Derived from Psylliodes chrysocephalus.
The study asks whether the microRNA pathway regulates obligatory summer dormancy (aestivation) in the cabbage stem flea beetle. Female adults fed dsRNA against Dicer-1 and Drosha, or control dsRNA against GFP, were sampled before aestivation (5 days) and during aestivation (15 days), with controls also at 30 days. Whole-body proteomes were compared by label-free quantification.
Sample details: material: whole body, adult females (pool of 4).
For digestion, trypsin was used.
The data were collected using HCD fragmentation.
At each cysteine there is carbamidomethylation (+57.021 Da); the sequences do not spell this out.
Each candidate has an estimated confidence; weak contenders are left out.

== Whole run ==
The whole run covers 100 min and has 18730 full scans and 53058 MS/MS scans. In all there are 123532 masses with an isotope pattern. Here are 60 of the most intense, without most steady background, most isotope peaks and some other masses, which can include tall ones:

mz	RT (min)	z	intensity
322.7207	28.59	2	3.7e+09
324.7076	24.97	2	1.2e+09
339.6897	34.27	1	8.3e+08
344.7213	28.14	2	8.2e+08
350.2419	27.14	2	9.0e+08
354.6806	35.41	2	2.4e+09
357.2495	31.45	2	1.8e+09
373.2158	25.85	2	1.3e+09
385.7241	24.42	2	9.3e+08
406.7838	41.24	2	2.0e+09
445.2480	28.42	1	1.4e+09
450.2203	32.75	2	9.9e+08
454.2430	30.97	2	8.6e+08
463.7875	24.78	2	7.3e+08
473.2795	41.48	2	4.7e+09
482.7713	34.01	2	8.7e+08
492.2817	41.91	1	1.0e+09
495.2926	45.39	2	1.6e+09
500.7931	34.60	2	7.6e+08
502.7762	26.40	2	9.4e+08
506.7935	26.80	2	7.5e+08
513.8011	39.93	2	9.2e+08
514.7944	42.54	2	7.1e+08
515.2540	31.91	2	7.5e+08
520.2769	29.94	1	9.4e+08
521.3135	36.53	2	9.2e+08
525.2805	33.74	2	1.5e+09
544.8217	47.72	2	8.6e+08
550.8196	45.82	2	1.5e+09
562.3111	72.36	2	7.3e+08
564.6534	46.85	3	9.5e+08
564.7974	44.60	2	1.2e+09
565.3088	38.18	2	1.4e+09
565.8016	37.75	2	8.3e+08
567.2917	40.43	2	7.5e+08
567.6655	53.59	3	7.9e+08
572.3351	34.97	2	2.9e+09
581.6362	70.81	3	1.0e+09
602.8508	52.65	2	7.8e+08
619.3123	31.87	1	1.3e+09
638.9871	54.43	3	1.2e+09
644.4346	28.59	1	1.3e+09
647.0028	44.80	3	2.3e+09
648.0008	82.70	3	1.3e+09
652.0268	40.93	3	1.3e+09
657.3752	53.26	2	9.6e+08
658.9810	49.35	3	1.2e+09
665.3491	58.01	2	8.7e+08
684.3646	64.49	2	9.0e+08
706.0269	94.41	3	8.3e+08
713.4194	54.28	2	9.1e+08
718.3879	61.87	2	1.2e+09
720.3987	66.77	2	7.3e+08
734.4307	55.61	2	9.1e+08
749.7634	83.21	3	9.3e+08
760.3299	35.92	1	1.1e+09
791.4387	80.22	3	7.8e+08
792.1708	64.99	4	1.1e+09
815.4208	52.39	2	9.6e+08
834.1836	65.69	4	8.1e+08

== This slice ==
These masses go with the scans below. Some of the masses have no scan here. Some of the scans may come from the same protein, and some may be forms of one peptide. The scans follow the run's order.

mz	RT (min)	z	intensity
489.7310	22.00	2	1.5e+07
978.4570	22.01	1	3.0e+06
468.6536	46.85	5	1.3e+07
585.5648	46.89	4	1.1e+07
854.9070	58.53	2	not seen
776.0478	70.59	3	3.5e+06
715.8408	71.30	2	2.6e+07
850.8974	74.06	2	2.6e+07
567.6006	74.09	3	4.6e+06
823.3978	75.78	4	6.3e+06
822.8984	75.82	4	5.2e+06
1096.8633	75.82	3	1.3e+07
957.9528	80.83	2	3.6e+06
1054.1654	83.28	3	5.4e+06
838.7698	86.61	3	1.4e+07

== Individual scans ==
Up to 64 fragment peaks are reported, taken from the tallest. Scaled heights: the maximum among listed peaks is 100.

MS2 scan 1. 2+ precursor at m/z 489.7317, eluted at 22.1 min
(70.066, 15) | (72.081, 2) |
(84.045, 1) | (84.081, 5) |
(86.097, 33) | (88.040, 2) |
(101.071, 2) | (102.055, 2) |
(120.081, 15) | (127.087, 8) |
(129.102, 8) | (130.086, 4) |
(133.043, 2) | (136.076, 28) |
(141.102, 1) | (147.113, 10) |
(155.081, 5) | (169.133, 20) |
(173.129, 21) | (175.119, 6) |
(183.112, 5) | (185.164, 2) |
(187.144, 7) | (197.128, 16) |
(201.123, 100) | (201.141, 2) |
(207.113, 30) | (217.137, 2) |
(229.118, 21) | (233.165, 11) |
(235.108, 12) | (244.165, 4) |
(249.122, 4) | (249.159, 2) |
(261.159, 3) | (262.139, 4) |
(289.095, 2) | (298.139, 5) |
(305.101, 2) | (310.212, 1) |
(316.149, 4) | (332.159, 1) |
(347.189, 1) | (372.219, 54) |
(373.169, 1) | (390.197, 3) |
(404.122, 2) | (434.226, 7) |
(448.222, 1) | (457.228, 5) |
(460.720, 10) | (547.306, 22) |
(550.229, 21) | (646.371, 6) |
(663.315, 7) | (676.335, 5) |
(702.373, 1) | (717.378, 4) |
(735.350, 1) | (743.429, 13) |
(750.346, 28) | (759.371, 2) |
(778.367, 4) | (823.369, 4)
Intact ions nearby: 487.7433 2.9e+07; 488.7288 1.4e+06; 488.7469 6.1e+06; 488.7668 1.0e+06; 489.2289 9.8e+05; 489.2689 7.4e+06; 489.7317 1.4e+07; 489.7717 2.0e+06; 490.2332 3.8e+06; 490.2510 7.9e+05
Matches: {"DLSICQDK": "99%"}
Protein: alpha-glucosidase (PSYICH_LOCUS2102, A0A9P0CI95)
Marked peaks:
| m/z | ion |
|---|---|
| 201.123 | a2 |
| 86.097 | imm. L/I |
| 750.346 | y6 |
| 550.229 | y4 |
| 229.118 | b2 |
| 147.113 | y1 |
| 129.102 | y1-H2O |
| 663.315 | y5 |
| 298.139 | b3-H2O |
| 84.081 | imm. K-NH3 |
| 316.149 | b3 |
| 130.086 | y1-NH3 |
| 262.139 | y2 |
| 390.197 | y3 |
| 404.122 | internal CQD |
| 88.040 | a1 |
| 133.043 | imm. C(cam) |
| 101.071 | imm. Q |
| 332.159 | y5 2+ |
| 373.169 | y3-NH3 |
| 84.045 | imm. Q-NH3 |

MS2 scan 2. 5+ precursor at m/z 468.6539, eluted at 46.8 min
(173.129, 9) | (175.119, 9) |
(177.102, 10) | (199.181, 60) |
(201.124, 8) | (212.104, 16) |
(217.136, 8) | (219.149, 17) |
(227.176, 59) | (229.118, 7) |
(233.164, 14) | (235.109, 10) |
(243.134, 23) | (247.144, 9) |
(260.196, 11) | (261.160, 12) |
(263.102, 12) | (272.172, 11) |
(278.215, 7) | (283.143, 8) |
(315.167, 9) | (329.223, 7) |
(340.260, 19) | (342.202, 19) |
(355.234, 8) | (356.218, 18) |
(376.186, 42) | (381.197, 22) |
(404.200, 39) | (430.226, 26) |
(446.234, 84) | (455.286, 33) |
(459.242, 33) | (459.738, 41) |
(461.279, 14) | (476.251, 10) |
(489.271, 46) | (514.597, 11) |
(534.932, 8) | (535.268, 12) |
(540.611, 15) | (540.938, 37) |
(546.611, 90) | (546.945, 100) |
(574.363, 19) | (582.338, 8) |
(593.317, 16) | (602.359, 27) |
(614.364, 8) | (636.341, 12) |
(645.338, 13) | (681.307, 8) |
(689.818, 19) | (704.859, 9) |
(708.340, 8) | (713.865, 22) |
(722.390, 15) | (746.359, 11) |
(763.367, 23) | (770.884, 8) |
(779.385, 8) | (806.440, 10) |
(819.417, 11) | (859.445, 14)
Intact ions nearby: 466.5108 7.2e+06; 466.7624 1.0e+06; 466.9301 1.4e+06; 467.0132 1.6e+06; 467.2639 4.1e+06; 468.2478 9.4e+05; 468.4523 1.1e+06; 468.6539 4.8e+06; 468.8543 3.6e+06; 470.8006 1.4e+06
Matches: {"IILDFVPNHTSNKHEWFIK with an M+1 precursor": "99%"}
Protein: alpha-glucosidase (PSYICH_LOCUS2102, A0A9P0CI95)
Marked peaks:
| m/z | ion |
|---|---|
| 546.945 | y13 3+ M+1 |
| 546.611 | y13 3+ |
| 199.181 | a2 |
| 227.176 | b2 |
| 489.271 | internal ILDF |
| 376.186 | internal LDF |
| 455.286 | b4 |
| 602.359 | b5 |
| 430.226 | y6 2+ |
| 713.865 | y11 2+ |
| 574.363 | a5 |
| 342.202 | internal ILD |
| 340.260 | b3 |
| 722.390 | y5 |
| 859.445 | y6 |
| 645.338 | y10 2+ |
| 636.341 | y10-H2O 2+ |
| 260.196 | y2 |
| 819.417 | y13 2+ |
| 476.251 | y11 3+ |
| 704.859 | y11-H2O 2+ |
| 770.884 | y12 2+ |

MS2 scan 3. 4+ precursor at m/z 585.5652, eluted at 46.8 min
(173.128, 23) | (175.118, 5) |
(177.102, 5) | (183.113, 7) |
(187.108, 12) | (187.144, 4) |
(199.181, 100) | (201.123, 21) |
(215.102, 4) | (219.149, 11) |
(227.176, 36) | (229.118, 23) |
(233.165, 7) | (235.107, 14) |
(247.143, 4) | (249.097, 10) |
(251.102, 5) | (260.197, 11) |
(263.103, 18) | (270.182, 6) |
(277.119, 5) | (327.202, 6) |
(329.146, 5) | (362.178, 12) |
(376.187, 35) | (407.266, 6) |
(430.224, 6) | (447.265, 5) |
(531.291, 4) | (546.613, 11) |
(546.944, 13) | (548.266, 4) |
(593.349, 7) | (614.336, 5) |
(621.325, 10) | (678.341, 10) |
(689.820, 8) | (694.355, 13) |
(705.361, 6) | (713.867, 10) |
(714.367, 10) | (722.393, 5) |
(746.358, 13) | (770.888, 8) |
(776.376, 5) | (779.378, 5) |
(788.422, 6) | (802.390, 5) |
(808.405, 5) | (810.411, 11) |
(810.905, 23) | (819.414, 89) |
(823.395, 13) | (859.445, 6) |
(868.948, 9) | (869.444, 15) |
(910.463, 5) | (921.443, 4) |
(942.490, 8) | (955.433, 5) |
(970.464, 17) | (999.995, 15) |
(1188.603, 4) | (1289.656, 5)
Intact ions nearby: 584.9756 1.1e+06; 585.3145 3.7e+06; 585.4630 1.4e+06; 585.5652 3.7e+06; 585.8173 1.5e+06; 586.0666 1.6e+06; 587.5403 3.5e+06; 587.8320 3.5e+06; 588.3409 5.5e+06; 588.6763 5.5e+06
Matches: {"IILDFVPNHTSNKHEWFIK with an M+1 precursor": "99%"}
Protein: alpha-glucosidase (PSYICH_LOCUS2102, A0A9P0CI95)
Marked peaks:
| m/z | ion |
|---|---|
| 199.181 | a2 |
| 819.414 | y13 2+ |
| 227.176 | b2 |
| 376.187 | internal LDF |
| 810.905 | y13-NH3 2+ |
| 229.118 | internal LD |
| 201.123 | internal LD-CO |
| 263.103 | internal DF |
| 869.444 | y14 2+ M+1 |
| 999.995 | y16 2+ |
| 235.107 | internal DF-CO |
| 546.944 | y13 3+ M+1 |
| 546.613 | y13 3+ |
| 260.197 | y2 |
| 810.411 | y13-H2O 2+ |
| 219.149 | internal FV-CO |
| 714.367 | y11 2+ M+1 |
| 713.867 | y11 2+ |
| 868.948 | y14 2+ |
| 942.490 | y15 2+ |
| 770.888 | y12 2+ |
| 593.349 | y4 |
| 859.445 | y6 |
| 705.361 | y5-NH3 |
| 430.224 | y6 2+ |
| 407.266 | y3 |
| 1289.656 | y10 |
| 722.393 | y5 |
| 1188.603 | y9 |
| 247.143 | internal FV |

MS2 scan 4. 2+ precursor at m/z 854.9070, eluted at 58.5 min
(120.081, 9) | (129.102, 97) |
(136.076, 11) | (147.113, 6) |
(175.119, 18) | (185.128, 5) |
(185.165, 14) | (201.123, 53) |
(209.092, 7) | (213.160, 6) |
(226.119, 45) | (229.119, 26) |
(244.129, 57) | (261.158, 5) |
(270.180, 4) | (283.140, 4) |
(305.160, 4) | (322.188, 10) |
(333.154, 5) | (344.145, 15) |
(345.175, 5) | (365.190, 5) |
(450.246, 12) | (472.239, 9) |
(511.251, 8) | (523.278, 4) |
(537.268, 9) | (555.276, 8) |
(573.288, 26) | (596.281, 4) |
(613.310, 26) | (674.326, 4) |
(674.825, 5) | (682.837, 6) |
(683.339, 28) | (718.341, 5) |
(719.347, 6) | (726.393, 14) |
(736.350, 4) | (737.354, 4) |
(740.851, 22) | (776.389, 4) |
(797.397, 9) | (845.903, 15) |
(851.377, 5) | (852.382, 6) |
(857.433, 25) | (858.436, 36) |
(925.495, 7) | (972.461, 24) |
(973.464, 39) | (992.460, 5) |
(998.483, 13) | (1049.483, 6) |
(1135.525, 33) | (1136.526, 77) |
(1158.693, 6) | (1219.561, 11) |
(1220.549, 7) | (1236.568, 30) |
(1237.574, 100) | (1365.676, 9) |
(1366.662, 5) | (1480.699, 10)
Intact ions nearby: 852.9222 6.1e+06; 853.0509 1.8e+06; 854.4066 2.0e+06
Matches: {"DLDKTYDMIYQFR with an M+1 precursor": "99%"}
Protein: alpha-glucosidase (PSYICH_LOCUS2102, A0A9P0CI95)
Marked peaks:
| m/z | ion |
|---|---|
| 1237.574 | y9 M+1 |
| 1136.526 | y8 M+1 |
| 201.123 | a2 |
| 973.464 | y7 M+1 |
| 858.436 | y6 M+1 |
| 1135.525 | y8 |
| 1236.568 | y9 |
| 683.339 | y10 2+ M+1 |
| 613.310 | y4 |
| 229.119 | b2 |
| 573.288 | b5 |
| 857.433 | y6 |
| 972.461 | y7 |
| 175.119 | y1 |
| 344.145 | b3 |
| 726.393 | y5 |
| 450.246 | y3 |
| 136.076 | imm. Y |
| 322.188 | y2 |
| 120.081 | imm. F |
| 472.239 | b4 |
| 555.276 | b5-H2O |
| 852.382 | b7 M+1 |
| 682.837 | y10 2+ |
| 719.347 | b6-H2O M+1 |
| 851.377 | b7 |
| 674.825 | y10-NH3 2+ M+1 |
| 718.341 | b6-H2O |
| 345.175 | internal DKT |
| 737.354 | b6 M+1 |
| 736.350 | b6 |
| 674.326 | y10-NH3 2+ |
| 305.160 | y2-NH3 |
| 596.281 | y4-NH3 |

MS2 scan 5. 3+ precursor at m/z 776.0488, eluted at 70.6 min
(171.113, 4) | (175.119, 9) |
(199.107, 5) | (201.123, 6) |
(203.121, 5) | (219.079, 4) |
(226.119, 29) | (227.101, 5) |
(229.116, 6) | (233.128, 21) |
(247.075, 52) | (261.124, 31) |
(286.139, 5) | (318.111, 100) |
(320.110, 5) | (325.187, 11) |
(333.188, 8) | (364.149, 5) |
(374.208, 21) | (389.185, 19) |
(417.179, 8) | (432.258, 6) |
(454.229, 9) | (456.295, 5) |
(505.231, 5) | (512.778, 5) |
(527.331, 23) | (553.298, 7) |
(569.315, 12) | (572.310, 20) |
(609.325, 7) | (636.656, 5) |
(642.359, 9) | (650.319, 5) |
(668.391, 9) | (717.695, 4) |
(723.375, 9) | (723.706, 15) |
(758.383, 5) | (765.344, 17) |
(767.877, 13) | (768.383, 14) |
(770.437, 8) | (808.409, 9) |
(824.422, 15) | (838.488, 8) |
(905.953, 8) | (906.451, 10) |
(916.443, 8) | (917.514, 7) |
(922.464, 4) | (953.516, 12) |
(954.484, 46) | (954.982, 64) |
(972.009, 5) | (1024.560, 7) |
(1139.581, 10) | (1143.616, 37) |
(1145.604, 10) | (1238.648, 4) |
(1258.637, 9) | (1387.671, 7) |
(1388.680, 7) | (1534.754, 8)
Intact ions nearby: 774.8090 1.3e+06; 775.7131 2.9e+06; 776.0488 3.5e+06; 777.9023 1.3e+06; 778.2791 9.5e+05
Matches: {"MDAVPYLFEDPEFKDAPLAR with an M+2 precursor": "99%"}
Protein: alpha-glucosidase (PSYICH_LOCUS2102, A0A9P0CI95)
Marked peaks:
| m/z | ion |
|---|---|
| 318.111 | b3 |
| 954.982 | y16 2+ M+1 |
| 247.075 | b2 |
| 954.484 | y16 2+ |
| 1143.616 | y10 |
| 261.124 | internal PY |
| 527.331 | y5 |
| 233.128 | internal PY-CO |
| 374.208 | internal PYL |
| 572.310 | y10 2+ |
| 389.185 | a4 |
| 765.344 | internal PYLFED |
| 824.422 | y14 2+ |
| 768.383 | y13 2+ M+1 |
| 767.877 | y13 2+ |
| 906.451 | y15 2+ M+1 |
| 1258.637 | y11 |
| 175.119 | y1 |
| 642.359 | y6 |
| 417.179 | b4 |
| 1534.754 | y13 |
| 905.953 | y15 2+ |
| 1388.680 | y12 M+1 |
| 1387.671 | y12 |
| 917.514 | y8 |
| 456.295 | y4 |
| 650.319 | internal PYLFE |
| 227.101 | internal PE |
| 286.139 | internal DAV |
| 505.231 | internal LFED |
| 199.107 | internal PE-CO |
| 171.113 | internal AV |
| 219.079 | a2 |

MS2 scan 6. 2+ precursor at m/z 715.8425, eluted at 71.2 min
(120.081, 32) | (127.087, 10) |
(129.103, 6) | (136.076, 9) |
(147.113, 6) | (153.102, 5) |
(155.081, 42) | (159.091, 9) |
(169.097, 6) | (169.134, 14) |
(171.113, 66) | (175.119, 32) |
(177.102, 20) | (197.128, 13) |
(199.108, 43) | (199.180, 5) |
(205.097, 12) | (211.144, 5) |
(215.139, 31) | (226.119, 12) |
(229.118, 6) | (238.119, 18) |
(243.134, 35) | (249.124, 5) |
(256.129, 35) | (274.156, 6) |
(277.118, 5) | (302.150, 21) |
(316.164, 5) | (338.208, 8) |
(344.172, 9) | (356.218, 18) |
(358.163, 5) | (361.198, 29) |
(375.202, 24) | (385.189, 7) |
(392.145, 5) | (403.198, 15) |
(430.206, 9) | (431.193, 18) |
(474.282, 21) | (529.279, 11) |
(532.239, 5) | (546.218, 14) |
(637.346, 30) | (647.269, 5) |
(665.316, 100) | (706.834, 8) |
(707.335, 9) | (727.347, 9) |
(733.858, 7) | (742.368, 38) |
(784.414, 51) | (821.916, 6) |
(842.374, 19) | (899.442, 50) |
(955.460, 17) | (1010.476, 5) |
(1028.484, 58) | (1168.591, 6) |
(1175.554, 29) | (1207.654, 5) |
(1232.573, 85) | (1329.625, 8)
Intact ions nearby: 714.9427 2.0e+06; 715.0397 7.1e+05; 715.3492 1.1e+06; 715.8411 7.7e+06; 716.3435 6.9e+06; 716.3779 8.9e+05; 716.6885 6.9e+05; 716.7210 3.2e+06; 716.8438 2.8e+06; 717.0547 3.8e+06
Matches: {"TPGFEDFYIWR": "99%"}
Protein: alpha-glucosidase (PSYICH_LOCUS2102, A0A9P0CI95)
Marked peaks:
| m/z | ion |
|---|---|
| 665.316 | y10 2+ |
| 1232.573 | y9 |
| 171.113 | a2 |
| 1028.484 | y7 |
| 784.414 | y5 |
| 899.442 | y6 |
| 199.108 | b2 |
| 155.081 | internal PG |
| 256.129 | b3 |
| 120.081 | imm. F |
| 175.119 | y1 |
| 637.346 | y4 |
| 361.198 | y2 |
| 1175.554 | y8 |
| 375.202 | a4 |
| 474.282 | y3 |
| 302.150 | internal PGF |
| 177.102 | internal GF-CO |
| 238.119 | b3-H2O |
| 431.193 | internal PGFE |
| 403.198 | b4 |
| 546.218 | internal PGFED |
| 205.097 | internal GF |
| 127.087 | internal PG-CO |
| 707.335 | prec-H2O 2+ M+1 |
| 159.091 | imm. W |
| 136.076 | imm. Y |
| 344.172 | y2-NH3 |
| 1329.625 | y10 |
| 706.834 | prec-H2O 2+ |
| 385.189 | b4-H2O |
| 277.118 | internal FE |
| 647.269 | b6 |
| 249.124 | internal FE-CO |
| 1010.476 | y7-H2O |
| 532.239 | b5 |
| 392.145 | internal FED |

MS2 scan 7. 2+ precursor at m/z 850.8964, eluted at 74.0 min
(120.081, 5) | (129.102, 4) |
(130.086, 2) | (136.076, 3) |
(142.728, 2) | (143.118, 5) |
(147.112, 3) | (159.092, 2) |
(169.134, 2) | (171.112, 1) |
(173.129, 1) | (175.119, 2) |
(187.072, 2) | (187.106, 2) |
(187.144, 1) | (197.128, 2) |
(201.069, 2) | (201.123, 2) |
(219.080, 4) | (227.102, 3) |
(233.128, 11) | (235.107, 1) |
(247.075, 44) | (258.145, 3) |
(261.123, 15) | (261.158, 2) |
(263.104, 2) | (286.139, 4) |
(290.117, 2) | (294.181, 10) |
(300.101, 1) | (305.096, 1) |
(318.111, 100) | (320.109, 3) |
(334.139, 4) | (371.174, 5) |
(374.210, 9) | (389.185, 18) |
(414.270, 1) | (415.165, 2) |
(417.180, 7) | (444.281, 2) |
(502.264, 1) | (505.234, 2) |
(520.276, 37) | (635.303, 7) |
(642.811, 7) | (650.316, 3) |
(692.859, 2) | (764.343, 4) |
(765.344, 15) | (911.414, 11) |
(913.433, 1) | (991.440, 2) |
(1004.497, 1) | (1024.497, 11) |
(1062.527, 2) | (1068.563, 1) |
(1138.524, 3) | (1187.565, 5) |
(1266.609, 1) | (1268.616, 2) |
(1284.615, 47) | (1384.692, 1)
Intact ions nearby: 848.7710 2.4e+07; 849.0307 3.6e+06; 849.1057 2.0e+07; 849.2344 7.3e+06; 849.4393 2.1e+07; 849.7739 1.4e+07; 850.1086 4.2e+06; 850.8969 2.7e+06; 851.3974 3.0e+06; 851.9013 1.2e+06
Matches: {"MDAVPYLFEDPEFK": "99%"}
Protein: alpha-glucosidase (PSYICH_LOCUS2102, A0A9P0CI95)
Marked peaks:
| m/z | ion |
|---|---|
| 318.111 | b3 |
| 1284.615 | y10 |
| 247.075 | b2 |
| 520.276 | y4 |
| 389.185 | a4 |
| 261.123 | internal PY |
| 765.344 | internal PYLFED |
| 233.128 | internal PY-CO |
| 1024.497 | y8 |
| 911.414 | y7 |
| 294.181 | y2 |
| 374.210 | internal PYL |
| 635.303 | y5 |
| 642.811 | y10 2+ |
| 417.180 | b4 |
| 143.118 | internal AV-CO |
| 120.081 | imm. F |
| 1187.565 | y9 |
| 764.343 | y6 |
| 286.139 | internal DAV |
| 219.080 | a2 |
| 129.102 | y1-H2O |
| 136.076 | imm. Y |
| 147.112 | y1 |
| 650.316 | internal PYLFE |
| 227.102 | internal PE |
| 187.072 | internal DA |
| 197.128 | internal VP |
| 130.086 | y1-NH3 |
| 169.134 | internal VP-CO |
| 290.117 | a3 |
| 261.158 | internal LF |
| 171.112 | internal AV |
| 1266.609 | y10-H2O |
| 300.101 | b3-H2O |
| 502.264 | y4-H2O |

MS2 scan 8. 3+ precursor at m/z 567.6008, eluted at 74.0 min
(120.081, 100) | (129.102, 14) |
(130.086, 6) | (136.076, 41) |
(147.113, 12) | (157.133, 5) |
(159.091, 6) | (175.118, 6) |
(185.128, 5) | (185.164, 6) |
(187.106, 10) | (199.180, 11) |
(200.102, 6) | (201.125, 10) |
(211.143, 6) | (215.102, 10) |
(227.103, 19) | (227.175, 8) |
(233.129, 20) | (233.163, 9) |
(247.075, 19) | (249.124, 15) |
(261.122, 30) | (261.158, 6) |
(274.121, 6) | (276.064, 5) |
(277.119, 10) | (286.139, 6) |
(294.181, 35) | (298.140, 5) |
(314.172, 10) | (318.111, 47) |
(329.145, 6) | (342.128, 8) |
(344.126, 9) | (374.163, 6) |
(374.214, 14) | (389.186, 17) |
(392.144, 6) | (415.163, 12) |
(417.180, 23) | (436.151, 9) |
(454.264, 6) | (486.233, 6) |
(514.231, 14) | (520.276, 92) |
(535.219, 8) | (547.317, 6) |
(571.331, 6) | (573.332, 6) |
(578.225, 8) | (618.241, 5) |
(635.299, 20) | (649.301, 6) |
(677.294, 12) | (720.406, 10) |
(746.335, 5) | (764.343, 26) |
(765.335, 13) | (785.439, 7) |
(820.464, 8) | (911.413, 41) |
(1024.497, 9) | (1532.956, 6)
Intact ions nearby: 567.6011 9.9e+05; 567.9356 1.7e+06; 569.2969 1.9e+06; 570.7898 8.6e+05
The same neutral mass as scan 7, in a different charge state and at about the same time. Shared peaks include that scan's b4, y1, y2, y4, y5, y6, y7 and y8.
Matches: {"MDAVPYLFEDPEFK": "99%"}
Protein: alpha-glucosidase (PSYICH_LOCUS2102, A0A9P0CI95)
Marked peaks:
| m/z | ion |
|---|---|
| 120.081 | imm. F |
| 520.276 | y4 |
| 318.111 | b3 |
| 136.076 | imm. Y |
| 911.413 | y7 |
| 294.181 | y2 |
| 261.122 | internal PY |
| 764.343 | y6 |
| 417.180 | b4 |
| 635.299 | y5 |
| 233.129 | internal PY-CO |
| 247.075 | b2 |
| 227.103 | internal PE |
| 389.186 | a4 |
| 249.124 | internal FE-CO |
| 129.102 | y1-H2O |
| 514.231 | b5 |
| 677.294 | b6 |
| 147.113 | y1 |
| 277.119 | internal FE |
| 1024.497 | y8 |
| 233.163 | internal LF-CO |
| 342.128 | internal EDP |
| 130.086 | y1-NH3 |
| 261.158 | internal LF |
| 392.144 | internal FED |
| 286.139 | internal DAV |
| 374.163 | y6-NH3 2+ |
| 649.301 | a6 |
| 746.335 | y6-H2O |

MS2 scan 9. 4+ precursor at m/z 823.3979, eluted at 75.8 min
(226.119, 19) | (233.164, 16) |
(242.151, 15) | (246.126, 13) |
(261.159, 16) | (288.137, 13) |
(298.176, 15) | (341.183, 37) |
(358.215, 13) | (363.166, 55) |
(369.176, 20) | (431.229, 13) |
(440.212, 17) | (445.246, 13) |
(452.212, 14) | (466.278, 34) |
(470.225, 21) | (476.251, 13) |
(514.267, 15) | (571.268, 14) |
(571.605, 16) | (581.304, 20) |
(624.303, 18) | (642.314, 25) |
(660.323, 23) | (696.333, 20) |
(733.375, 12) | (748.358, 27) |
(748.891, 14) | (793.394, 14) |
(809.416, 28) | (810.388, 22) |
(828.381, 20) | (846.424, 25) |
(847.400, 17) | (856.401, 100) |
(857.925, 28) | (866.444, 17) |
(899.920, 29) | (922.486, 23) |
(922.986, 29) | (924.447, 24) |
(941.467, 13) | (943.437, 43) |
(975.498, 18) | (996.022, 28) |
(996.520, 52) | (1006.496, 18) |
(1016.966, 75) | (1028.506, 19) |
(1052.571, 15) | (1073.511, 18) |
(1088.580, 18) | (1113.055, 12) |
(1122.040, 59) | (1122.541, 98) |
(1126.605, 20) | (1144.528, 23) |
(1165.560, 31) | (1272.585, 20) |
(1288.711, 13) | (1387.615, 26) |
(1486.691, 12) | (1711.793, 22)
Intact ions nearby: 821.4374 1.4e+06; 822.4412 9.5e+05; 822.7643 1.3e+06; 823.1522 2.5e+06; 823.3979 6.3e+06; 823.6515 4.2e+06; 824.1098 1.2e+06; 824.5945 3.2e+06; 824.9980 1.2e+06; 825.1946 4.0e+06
Matches: {"ETGVTATWLSPIFSSPQVDQGYDIDDYRK with an M+2 precursor": "99%"}
Protein: alpha-glucosidase (PSYICH_LOCUS2102, A0A9P0CI95)
Marked peaks:
| m/z | ion |
|---|---|
| 856.401 | y14 2+ |
| 1122.541 | y19 2+ M+1 |
| 1016.966 | y17 2+ |
| 1122.040 | y19 2+ |
| 943.437 | y16 2+ |
| 466.278 | y3 |
| 1165.560 | y20 2+ |
| 899.920 | y15 2+ |
| 809.416 | y6 |
| 748.358 | y19 3+ |
| 1387.615 | y11 |
| 642.314 | b7-H2O |
| 924.447 | y7 |
| 1144.528 | y9 |
| 660.323 | b7 |
| 1711.793 | y14 |
| 470.225 | b5-H2O |
| 1272.585 | y10 |
| 696.333 | y5 |
| 369.176 | b4-H2O |
| 581.304 | y4 |
| 828.381 | b8-H2O |
| 226.119 | internal PQ |
| 1028.506 | b10-H2O |
| 1073.511 | y18 2+ |
| 847.400 | y14-H2O 2+ |
| 440.212 | internal PQVD |
| 261.159 | internal IF |
| 571.605 | y14 3+ M+1 |
| 233.164 | internal IF-CO |
| 298.176 | internal LSP |
| 571.268 | y14 3+ |
| 288.137 | internal TW |
| 445.246 | internal SPIF |
| 358.215 | internal PIF |
| 941.467 | b9-H2O |
| 1486.691 | y12 |

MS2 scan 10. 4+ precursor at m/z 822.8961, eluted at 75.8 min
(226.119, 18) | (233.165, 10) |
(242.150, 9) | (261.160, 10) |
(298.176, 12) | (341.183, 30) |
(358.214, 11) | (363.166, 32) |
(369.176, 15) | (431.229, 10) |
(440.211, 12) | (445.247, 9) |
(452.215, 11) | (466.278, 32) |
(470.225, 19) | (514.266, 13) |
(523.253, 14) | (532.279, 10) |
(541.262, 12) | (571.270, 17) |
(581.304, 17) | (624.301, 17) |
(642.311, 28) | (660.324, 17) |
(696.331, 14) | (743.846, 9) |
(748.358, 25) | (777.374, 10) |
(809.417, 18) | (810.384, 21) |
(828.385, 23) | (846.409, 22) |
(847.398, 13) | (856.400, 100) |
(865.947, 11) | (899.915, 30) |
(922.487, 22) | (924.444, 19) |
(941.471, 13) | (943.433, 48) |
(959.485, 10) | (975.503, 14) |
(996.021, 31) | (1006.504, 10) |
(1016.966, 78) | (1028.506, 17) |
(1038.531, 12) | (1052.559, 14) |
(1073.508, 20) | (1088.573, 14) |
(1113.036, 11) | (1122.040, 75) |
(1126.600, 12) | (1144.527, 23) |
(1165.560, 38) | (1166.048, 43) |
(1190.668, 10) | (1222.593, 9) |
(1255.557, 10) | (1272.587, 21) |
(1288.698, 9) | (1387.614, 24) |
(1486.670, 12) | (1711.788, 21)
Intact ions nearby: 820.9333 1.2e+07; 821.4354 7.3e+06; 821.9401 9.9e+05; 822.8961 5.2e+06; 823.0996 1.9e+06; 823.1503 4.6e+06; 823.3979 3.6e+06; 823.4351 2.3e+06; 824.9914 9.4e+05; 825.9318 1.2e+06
Matches: {"ETGVTATWLSPIFSSPQVDQGYDIDDYRK": "99%"}
Protein: alpha-glucosidase (PSYICH_LOCUS2102, A0A9P0CI95)
Marked peaks:
| m/z | ion |
|---|---|
| 856.400 | y14 2+ |
| 1016.966 | y17 2+ |
| 1122.040 | y19 2+ |
| 943.433 | y16 2+ |
| 1165.560 | y20 2+ |
| 466.278 | y3 |
| 899.915 | y15 2+ |
| 642.311 | b7-H2O |
| 748.358 | y19 3+ |
| 1387.614 | y11 |
| 1144.527 | y9 |
| 828.385 | b8-H2O |
| 1272.587 | y10 |
| 1711.788 | y14 |
| 1073.508 | y18 2+ |
| 470.225 | b5-H2O |
| 924.444 | y7 |
| 809.417 | y6 |
| 226.119 | internal PQ |
| 1028.506 | b10-H2O |
| 660.324 | b7 |
| 571.270 | y14 3+ |
| 581.304 | y4 |
| 369.176 | b4-H2O |
| 696.331 | y5 |
| 847.398 | y14-H2O 2+ |
| 941.471 | b9-H2O |
| 541.262 | b6-H2O |
| 1486.670 | y12 |
| 298.176 | internal LSP |
| 440.211 | internal PQVD |
| 358.214 | internal PIF |
| 1113.036 | y19-H2O 2+ |
| 261.160 | internal IF |
| 532.279 | internal PIFSS |
| 959.485 | b9 |
| 777.374 | y20 3+ |
| 1255.557 | y10-NH3 |
| 233.165 | internal IF-CO |
| 445.247 | internal SPIF |
| 743.846 | y12 2+ |

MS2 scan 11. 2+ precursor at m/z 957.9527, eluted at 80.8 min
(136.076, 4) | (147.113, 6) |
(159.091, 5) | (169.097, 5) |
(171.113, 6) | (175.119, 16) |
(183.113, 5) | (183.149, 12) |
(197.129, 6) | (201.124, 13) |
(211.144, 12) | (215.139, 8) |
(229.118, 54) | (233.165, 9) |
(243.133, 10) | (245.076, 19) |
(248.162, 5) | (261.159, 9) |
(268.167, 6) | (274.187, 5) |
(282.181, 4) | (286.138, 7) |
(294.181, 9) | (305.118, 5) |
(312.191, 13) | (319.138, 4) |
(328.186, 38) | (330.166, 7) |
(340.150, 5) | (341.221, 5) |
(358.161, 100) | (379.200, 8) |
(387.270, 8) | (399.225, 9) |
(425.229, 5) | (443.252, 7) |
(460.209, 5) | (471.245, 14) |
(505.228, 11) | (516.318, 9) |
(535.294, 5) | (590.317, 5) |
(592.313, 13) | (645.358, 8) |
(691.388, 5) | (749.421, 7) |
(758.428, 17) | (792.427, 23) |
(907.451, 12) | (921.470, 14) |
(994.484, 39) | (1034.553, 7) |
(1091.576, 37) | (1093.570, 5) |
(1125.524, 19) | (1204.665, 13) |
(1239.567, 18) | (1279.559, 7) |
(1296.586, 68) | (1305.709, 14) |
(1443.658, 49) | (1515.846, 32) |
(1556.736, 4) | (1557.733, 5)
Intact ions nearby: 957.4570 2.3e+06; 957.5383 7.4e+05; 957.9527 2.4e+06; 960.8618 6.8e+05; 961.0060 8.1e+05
Matches: {"IDELFGNMSDFEELVR with an M+1 precursor": "99%"}
Protein: alpha-glucosidase (PSYICH_LOCUS2102, A0A9P0CI95)
Marked peaks:
| m/z | ion |
|---|---|
| 358.161 | b3 |
| 1296.586 | y11 |
| 229.118 | b2 |
| 1443.658 | y12 |
| 994.484 | y8 |
| 792.427 | y6 |
| 1125.524 | y9 |
| 245.076 | internal DE |
| 1239.567 | y10 |
| 175.119 | y1 |
| 471.245 | b4 |
| 201.124 | a2 |
| 907.451 | y7 |
| 505.228 | internal DELF |
| 243.133 | internal EL |
| 261.159 | internal LF |
| 233.165 | internal LF-CO |
| 516.318 | y4 |
| 645.358 | y5 |
| 387.270 | y3 |
| 215.139 | internal EL-CO |
| 443.252 | a4 |
| 330.166 | a3 |
| 1279.559 | y11-NH3 |
| 274.187 | y2 |
| 1557.733 | y13 M+1 |
| 340.150 | b3-H2O |
| 1556.736 | y13 |
| 319.138 | internal FGN |

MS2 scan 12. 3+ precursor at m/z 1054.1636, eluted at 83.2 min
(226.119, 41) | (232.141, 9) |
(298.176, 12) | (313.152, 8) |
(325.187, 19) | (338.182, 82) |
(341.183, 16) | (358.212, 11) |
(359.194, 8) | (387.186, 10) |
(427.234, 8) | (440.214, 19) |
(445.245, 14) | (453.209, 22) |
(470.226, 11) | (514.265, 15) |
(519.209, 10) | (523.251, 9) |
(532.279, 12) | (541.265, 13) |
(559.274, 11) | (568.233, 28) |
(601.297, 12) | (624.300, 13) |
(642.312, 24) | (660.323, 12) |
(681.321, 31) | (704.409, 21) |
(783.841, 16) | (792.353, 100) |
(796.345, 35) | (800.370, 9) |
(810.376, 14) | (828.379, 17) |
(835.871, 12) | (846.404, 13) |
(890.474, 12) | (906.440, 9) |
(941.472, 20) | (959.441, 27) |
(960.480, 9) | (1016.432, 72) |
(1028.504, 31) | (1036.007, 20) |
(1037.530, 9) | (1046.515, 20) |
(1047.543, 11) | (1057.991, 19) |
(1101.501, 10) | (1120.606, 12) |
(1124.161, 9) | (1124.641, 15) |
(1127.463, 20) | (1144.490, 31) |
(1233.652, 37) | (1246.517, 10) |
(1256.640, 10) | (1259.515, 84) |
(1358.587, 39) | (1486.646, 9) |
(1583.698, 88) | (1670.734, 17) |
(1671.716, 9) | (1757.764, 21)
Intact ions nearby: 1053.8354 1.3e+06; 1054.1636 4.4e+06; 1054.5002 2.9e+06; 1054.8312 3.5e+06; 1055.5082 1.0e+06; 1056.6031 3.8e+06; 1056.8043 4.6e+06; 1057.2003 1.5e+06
Relative to scan 10, this peptide measures about 128.09 Da lighter. Shared peaks include that scan's b7. Shifted by that mass: that scan's y3 to 338.182 (y2 here), y4 to 453.209 (y3 here), y5 to 568.233 (y4 here), y6 to 681.321 (y5 here), y7 to 796.345 (y6 here).
Matches: {"ETGVTATWLSPIFSSPQVDQGYDIDDYR": "99%"}
Protein: alpha-glucosidase (PSYICH_LOCUS2102, A0A9P0CI95)
Marked peaks:
| m/z | ion |
|---|---|
| 792.353 | y13 2+ |
| 1583.698 | y13 |
| 1259.515 | y10 |
| 338.182 | y2 |
| 1016.432 | y8 |
| 226.119 | internal PQ |
| 1358.587 | y11 |
| 796.345 | y6 |
| 1144.490 | y9 |
| 1028.504 | b10-H2O |
| 681.321 | y5 |
| 568.233 | y4 |
| 642.312 | b7-H2O |
| 453.209 | y3 |
| 1757.764 | y15 |
| 941.472 | b9-H2O |
| 1046.515 | b10 |
| 1127.463 | y9-NH3 |
| 325.187 | internal PQV |
| 1057.991 | y18 2+ |
| 440.214 | internal PQVD |
| 828.379 | b8-H2O |
| 1670.734 | y14 |
| 783.841 | y13-NH3 2+ |
| 445.245 | internal SPIF |
| 846.404 | b8 |
| 541.265 | b6-H2O |
| 298.176 | internal LSP |
| 660.323 | b7 |
| 532.279 | internal PIFSS |
| 835.871 | y14 2+ |
| 470.226 | b5-H2O |
| 559.274 | b6 |
| 358.212 | internal PIF |
| 1101.501 | y19 2+ |
| 1256.640 | b12 |
| 387.186 | b4 |
| 1486.646 | y12 |
| 359.194 | a4 |
| 313.152 | internal SPQ |

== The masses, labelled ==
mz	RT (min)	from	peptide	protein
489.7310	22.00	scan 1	DLSICQDK	alpha-glucosidase (A0A9P0CI95)
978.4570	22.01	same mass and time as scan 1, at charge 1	DLSICQDK	alpha-glucosidase (A0A9P0CI95)
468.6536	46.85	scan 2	IILDFVPNHTSNKHEWFIK with an M+1 precursor	alpha-glucosidase (A0A9P0CI95)
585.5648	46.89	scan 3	IILDFVPNHTSNKHEWFIK with an M+1 precursor	alpha-glucosidase (A0A9P0CI95)
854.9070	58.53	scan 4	DLDKTYDMIYQFR with an M+1 precursor	alpha-glucosidase (A0A9P0CI95)
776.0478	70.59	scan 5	MDAVPYLFEDPEFKDAPLAR with an M+2 precursor	alpha-glucosidase (A0A9P0CI95)
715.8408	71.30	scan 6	TPGFEDFYIWR	alpha-glucosidase (A0A9P0CI95)
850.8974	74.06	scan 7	MDAVPYLFEDPEFK	alpha-glucosidase (A0A9P0CI95)
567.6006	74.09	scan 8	MDAVPYLFEDPEFK	alpha-glucosidase (A0A9P0CI95)
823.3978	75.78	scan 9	ETGVTATWLSPIFSSPQVDQGYDIDDYRK with an M+2 precursor	alpha-glucosidase (A0A9P0CI95)
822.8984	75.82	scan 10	ETGVTATWLSPIFSSPQVDQGYDIDDYRK	alpha-glucosidase (A0A9P0CI95)
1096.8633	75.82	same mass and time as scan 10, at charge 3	ETGVTATWLSPIFSSPQVDQGYDIDDYRK	alpha-glucosidase (A0A9P0CI95)
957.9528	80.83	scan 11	IDELFGNMSDFEELVR with an M+1 precursor	alpha-glucosidase (A0A9P0CI95)
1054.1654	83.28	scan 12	ETGVTATWLSPIFSSPQVDQGYDIDDYR	alpha-glucosidase (A0A9P0CI95)
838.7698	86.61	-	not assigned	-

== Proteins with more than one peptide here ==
- Scans 1, 2, 3, 4, 5, 6, 7, 8, 9, 10, 11 and 12: 9 peptides of alpha-glucosidase (PSYICH_LOCUS2102, A0A9P0CI95). These scans cover residues 74-118, 127-145, 150-160, 229-248, 255-262 and 268-280 of its 597 residues.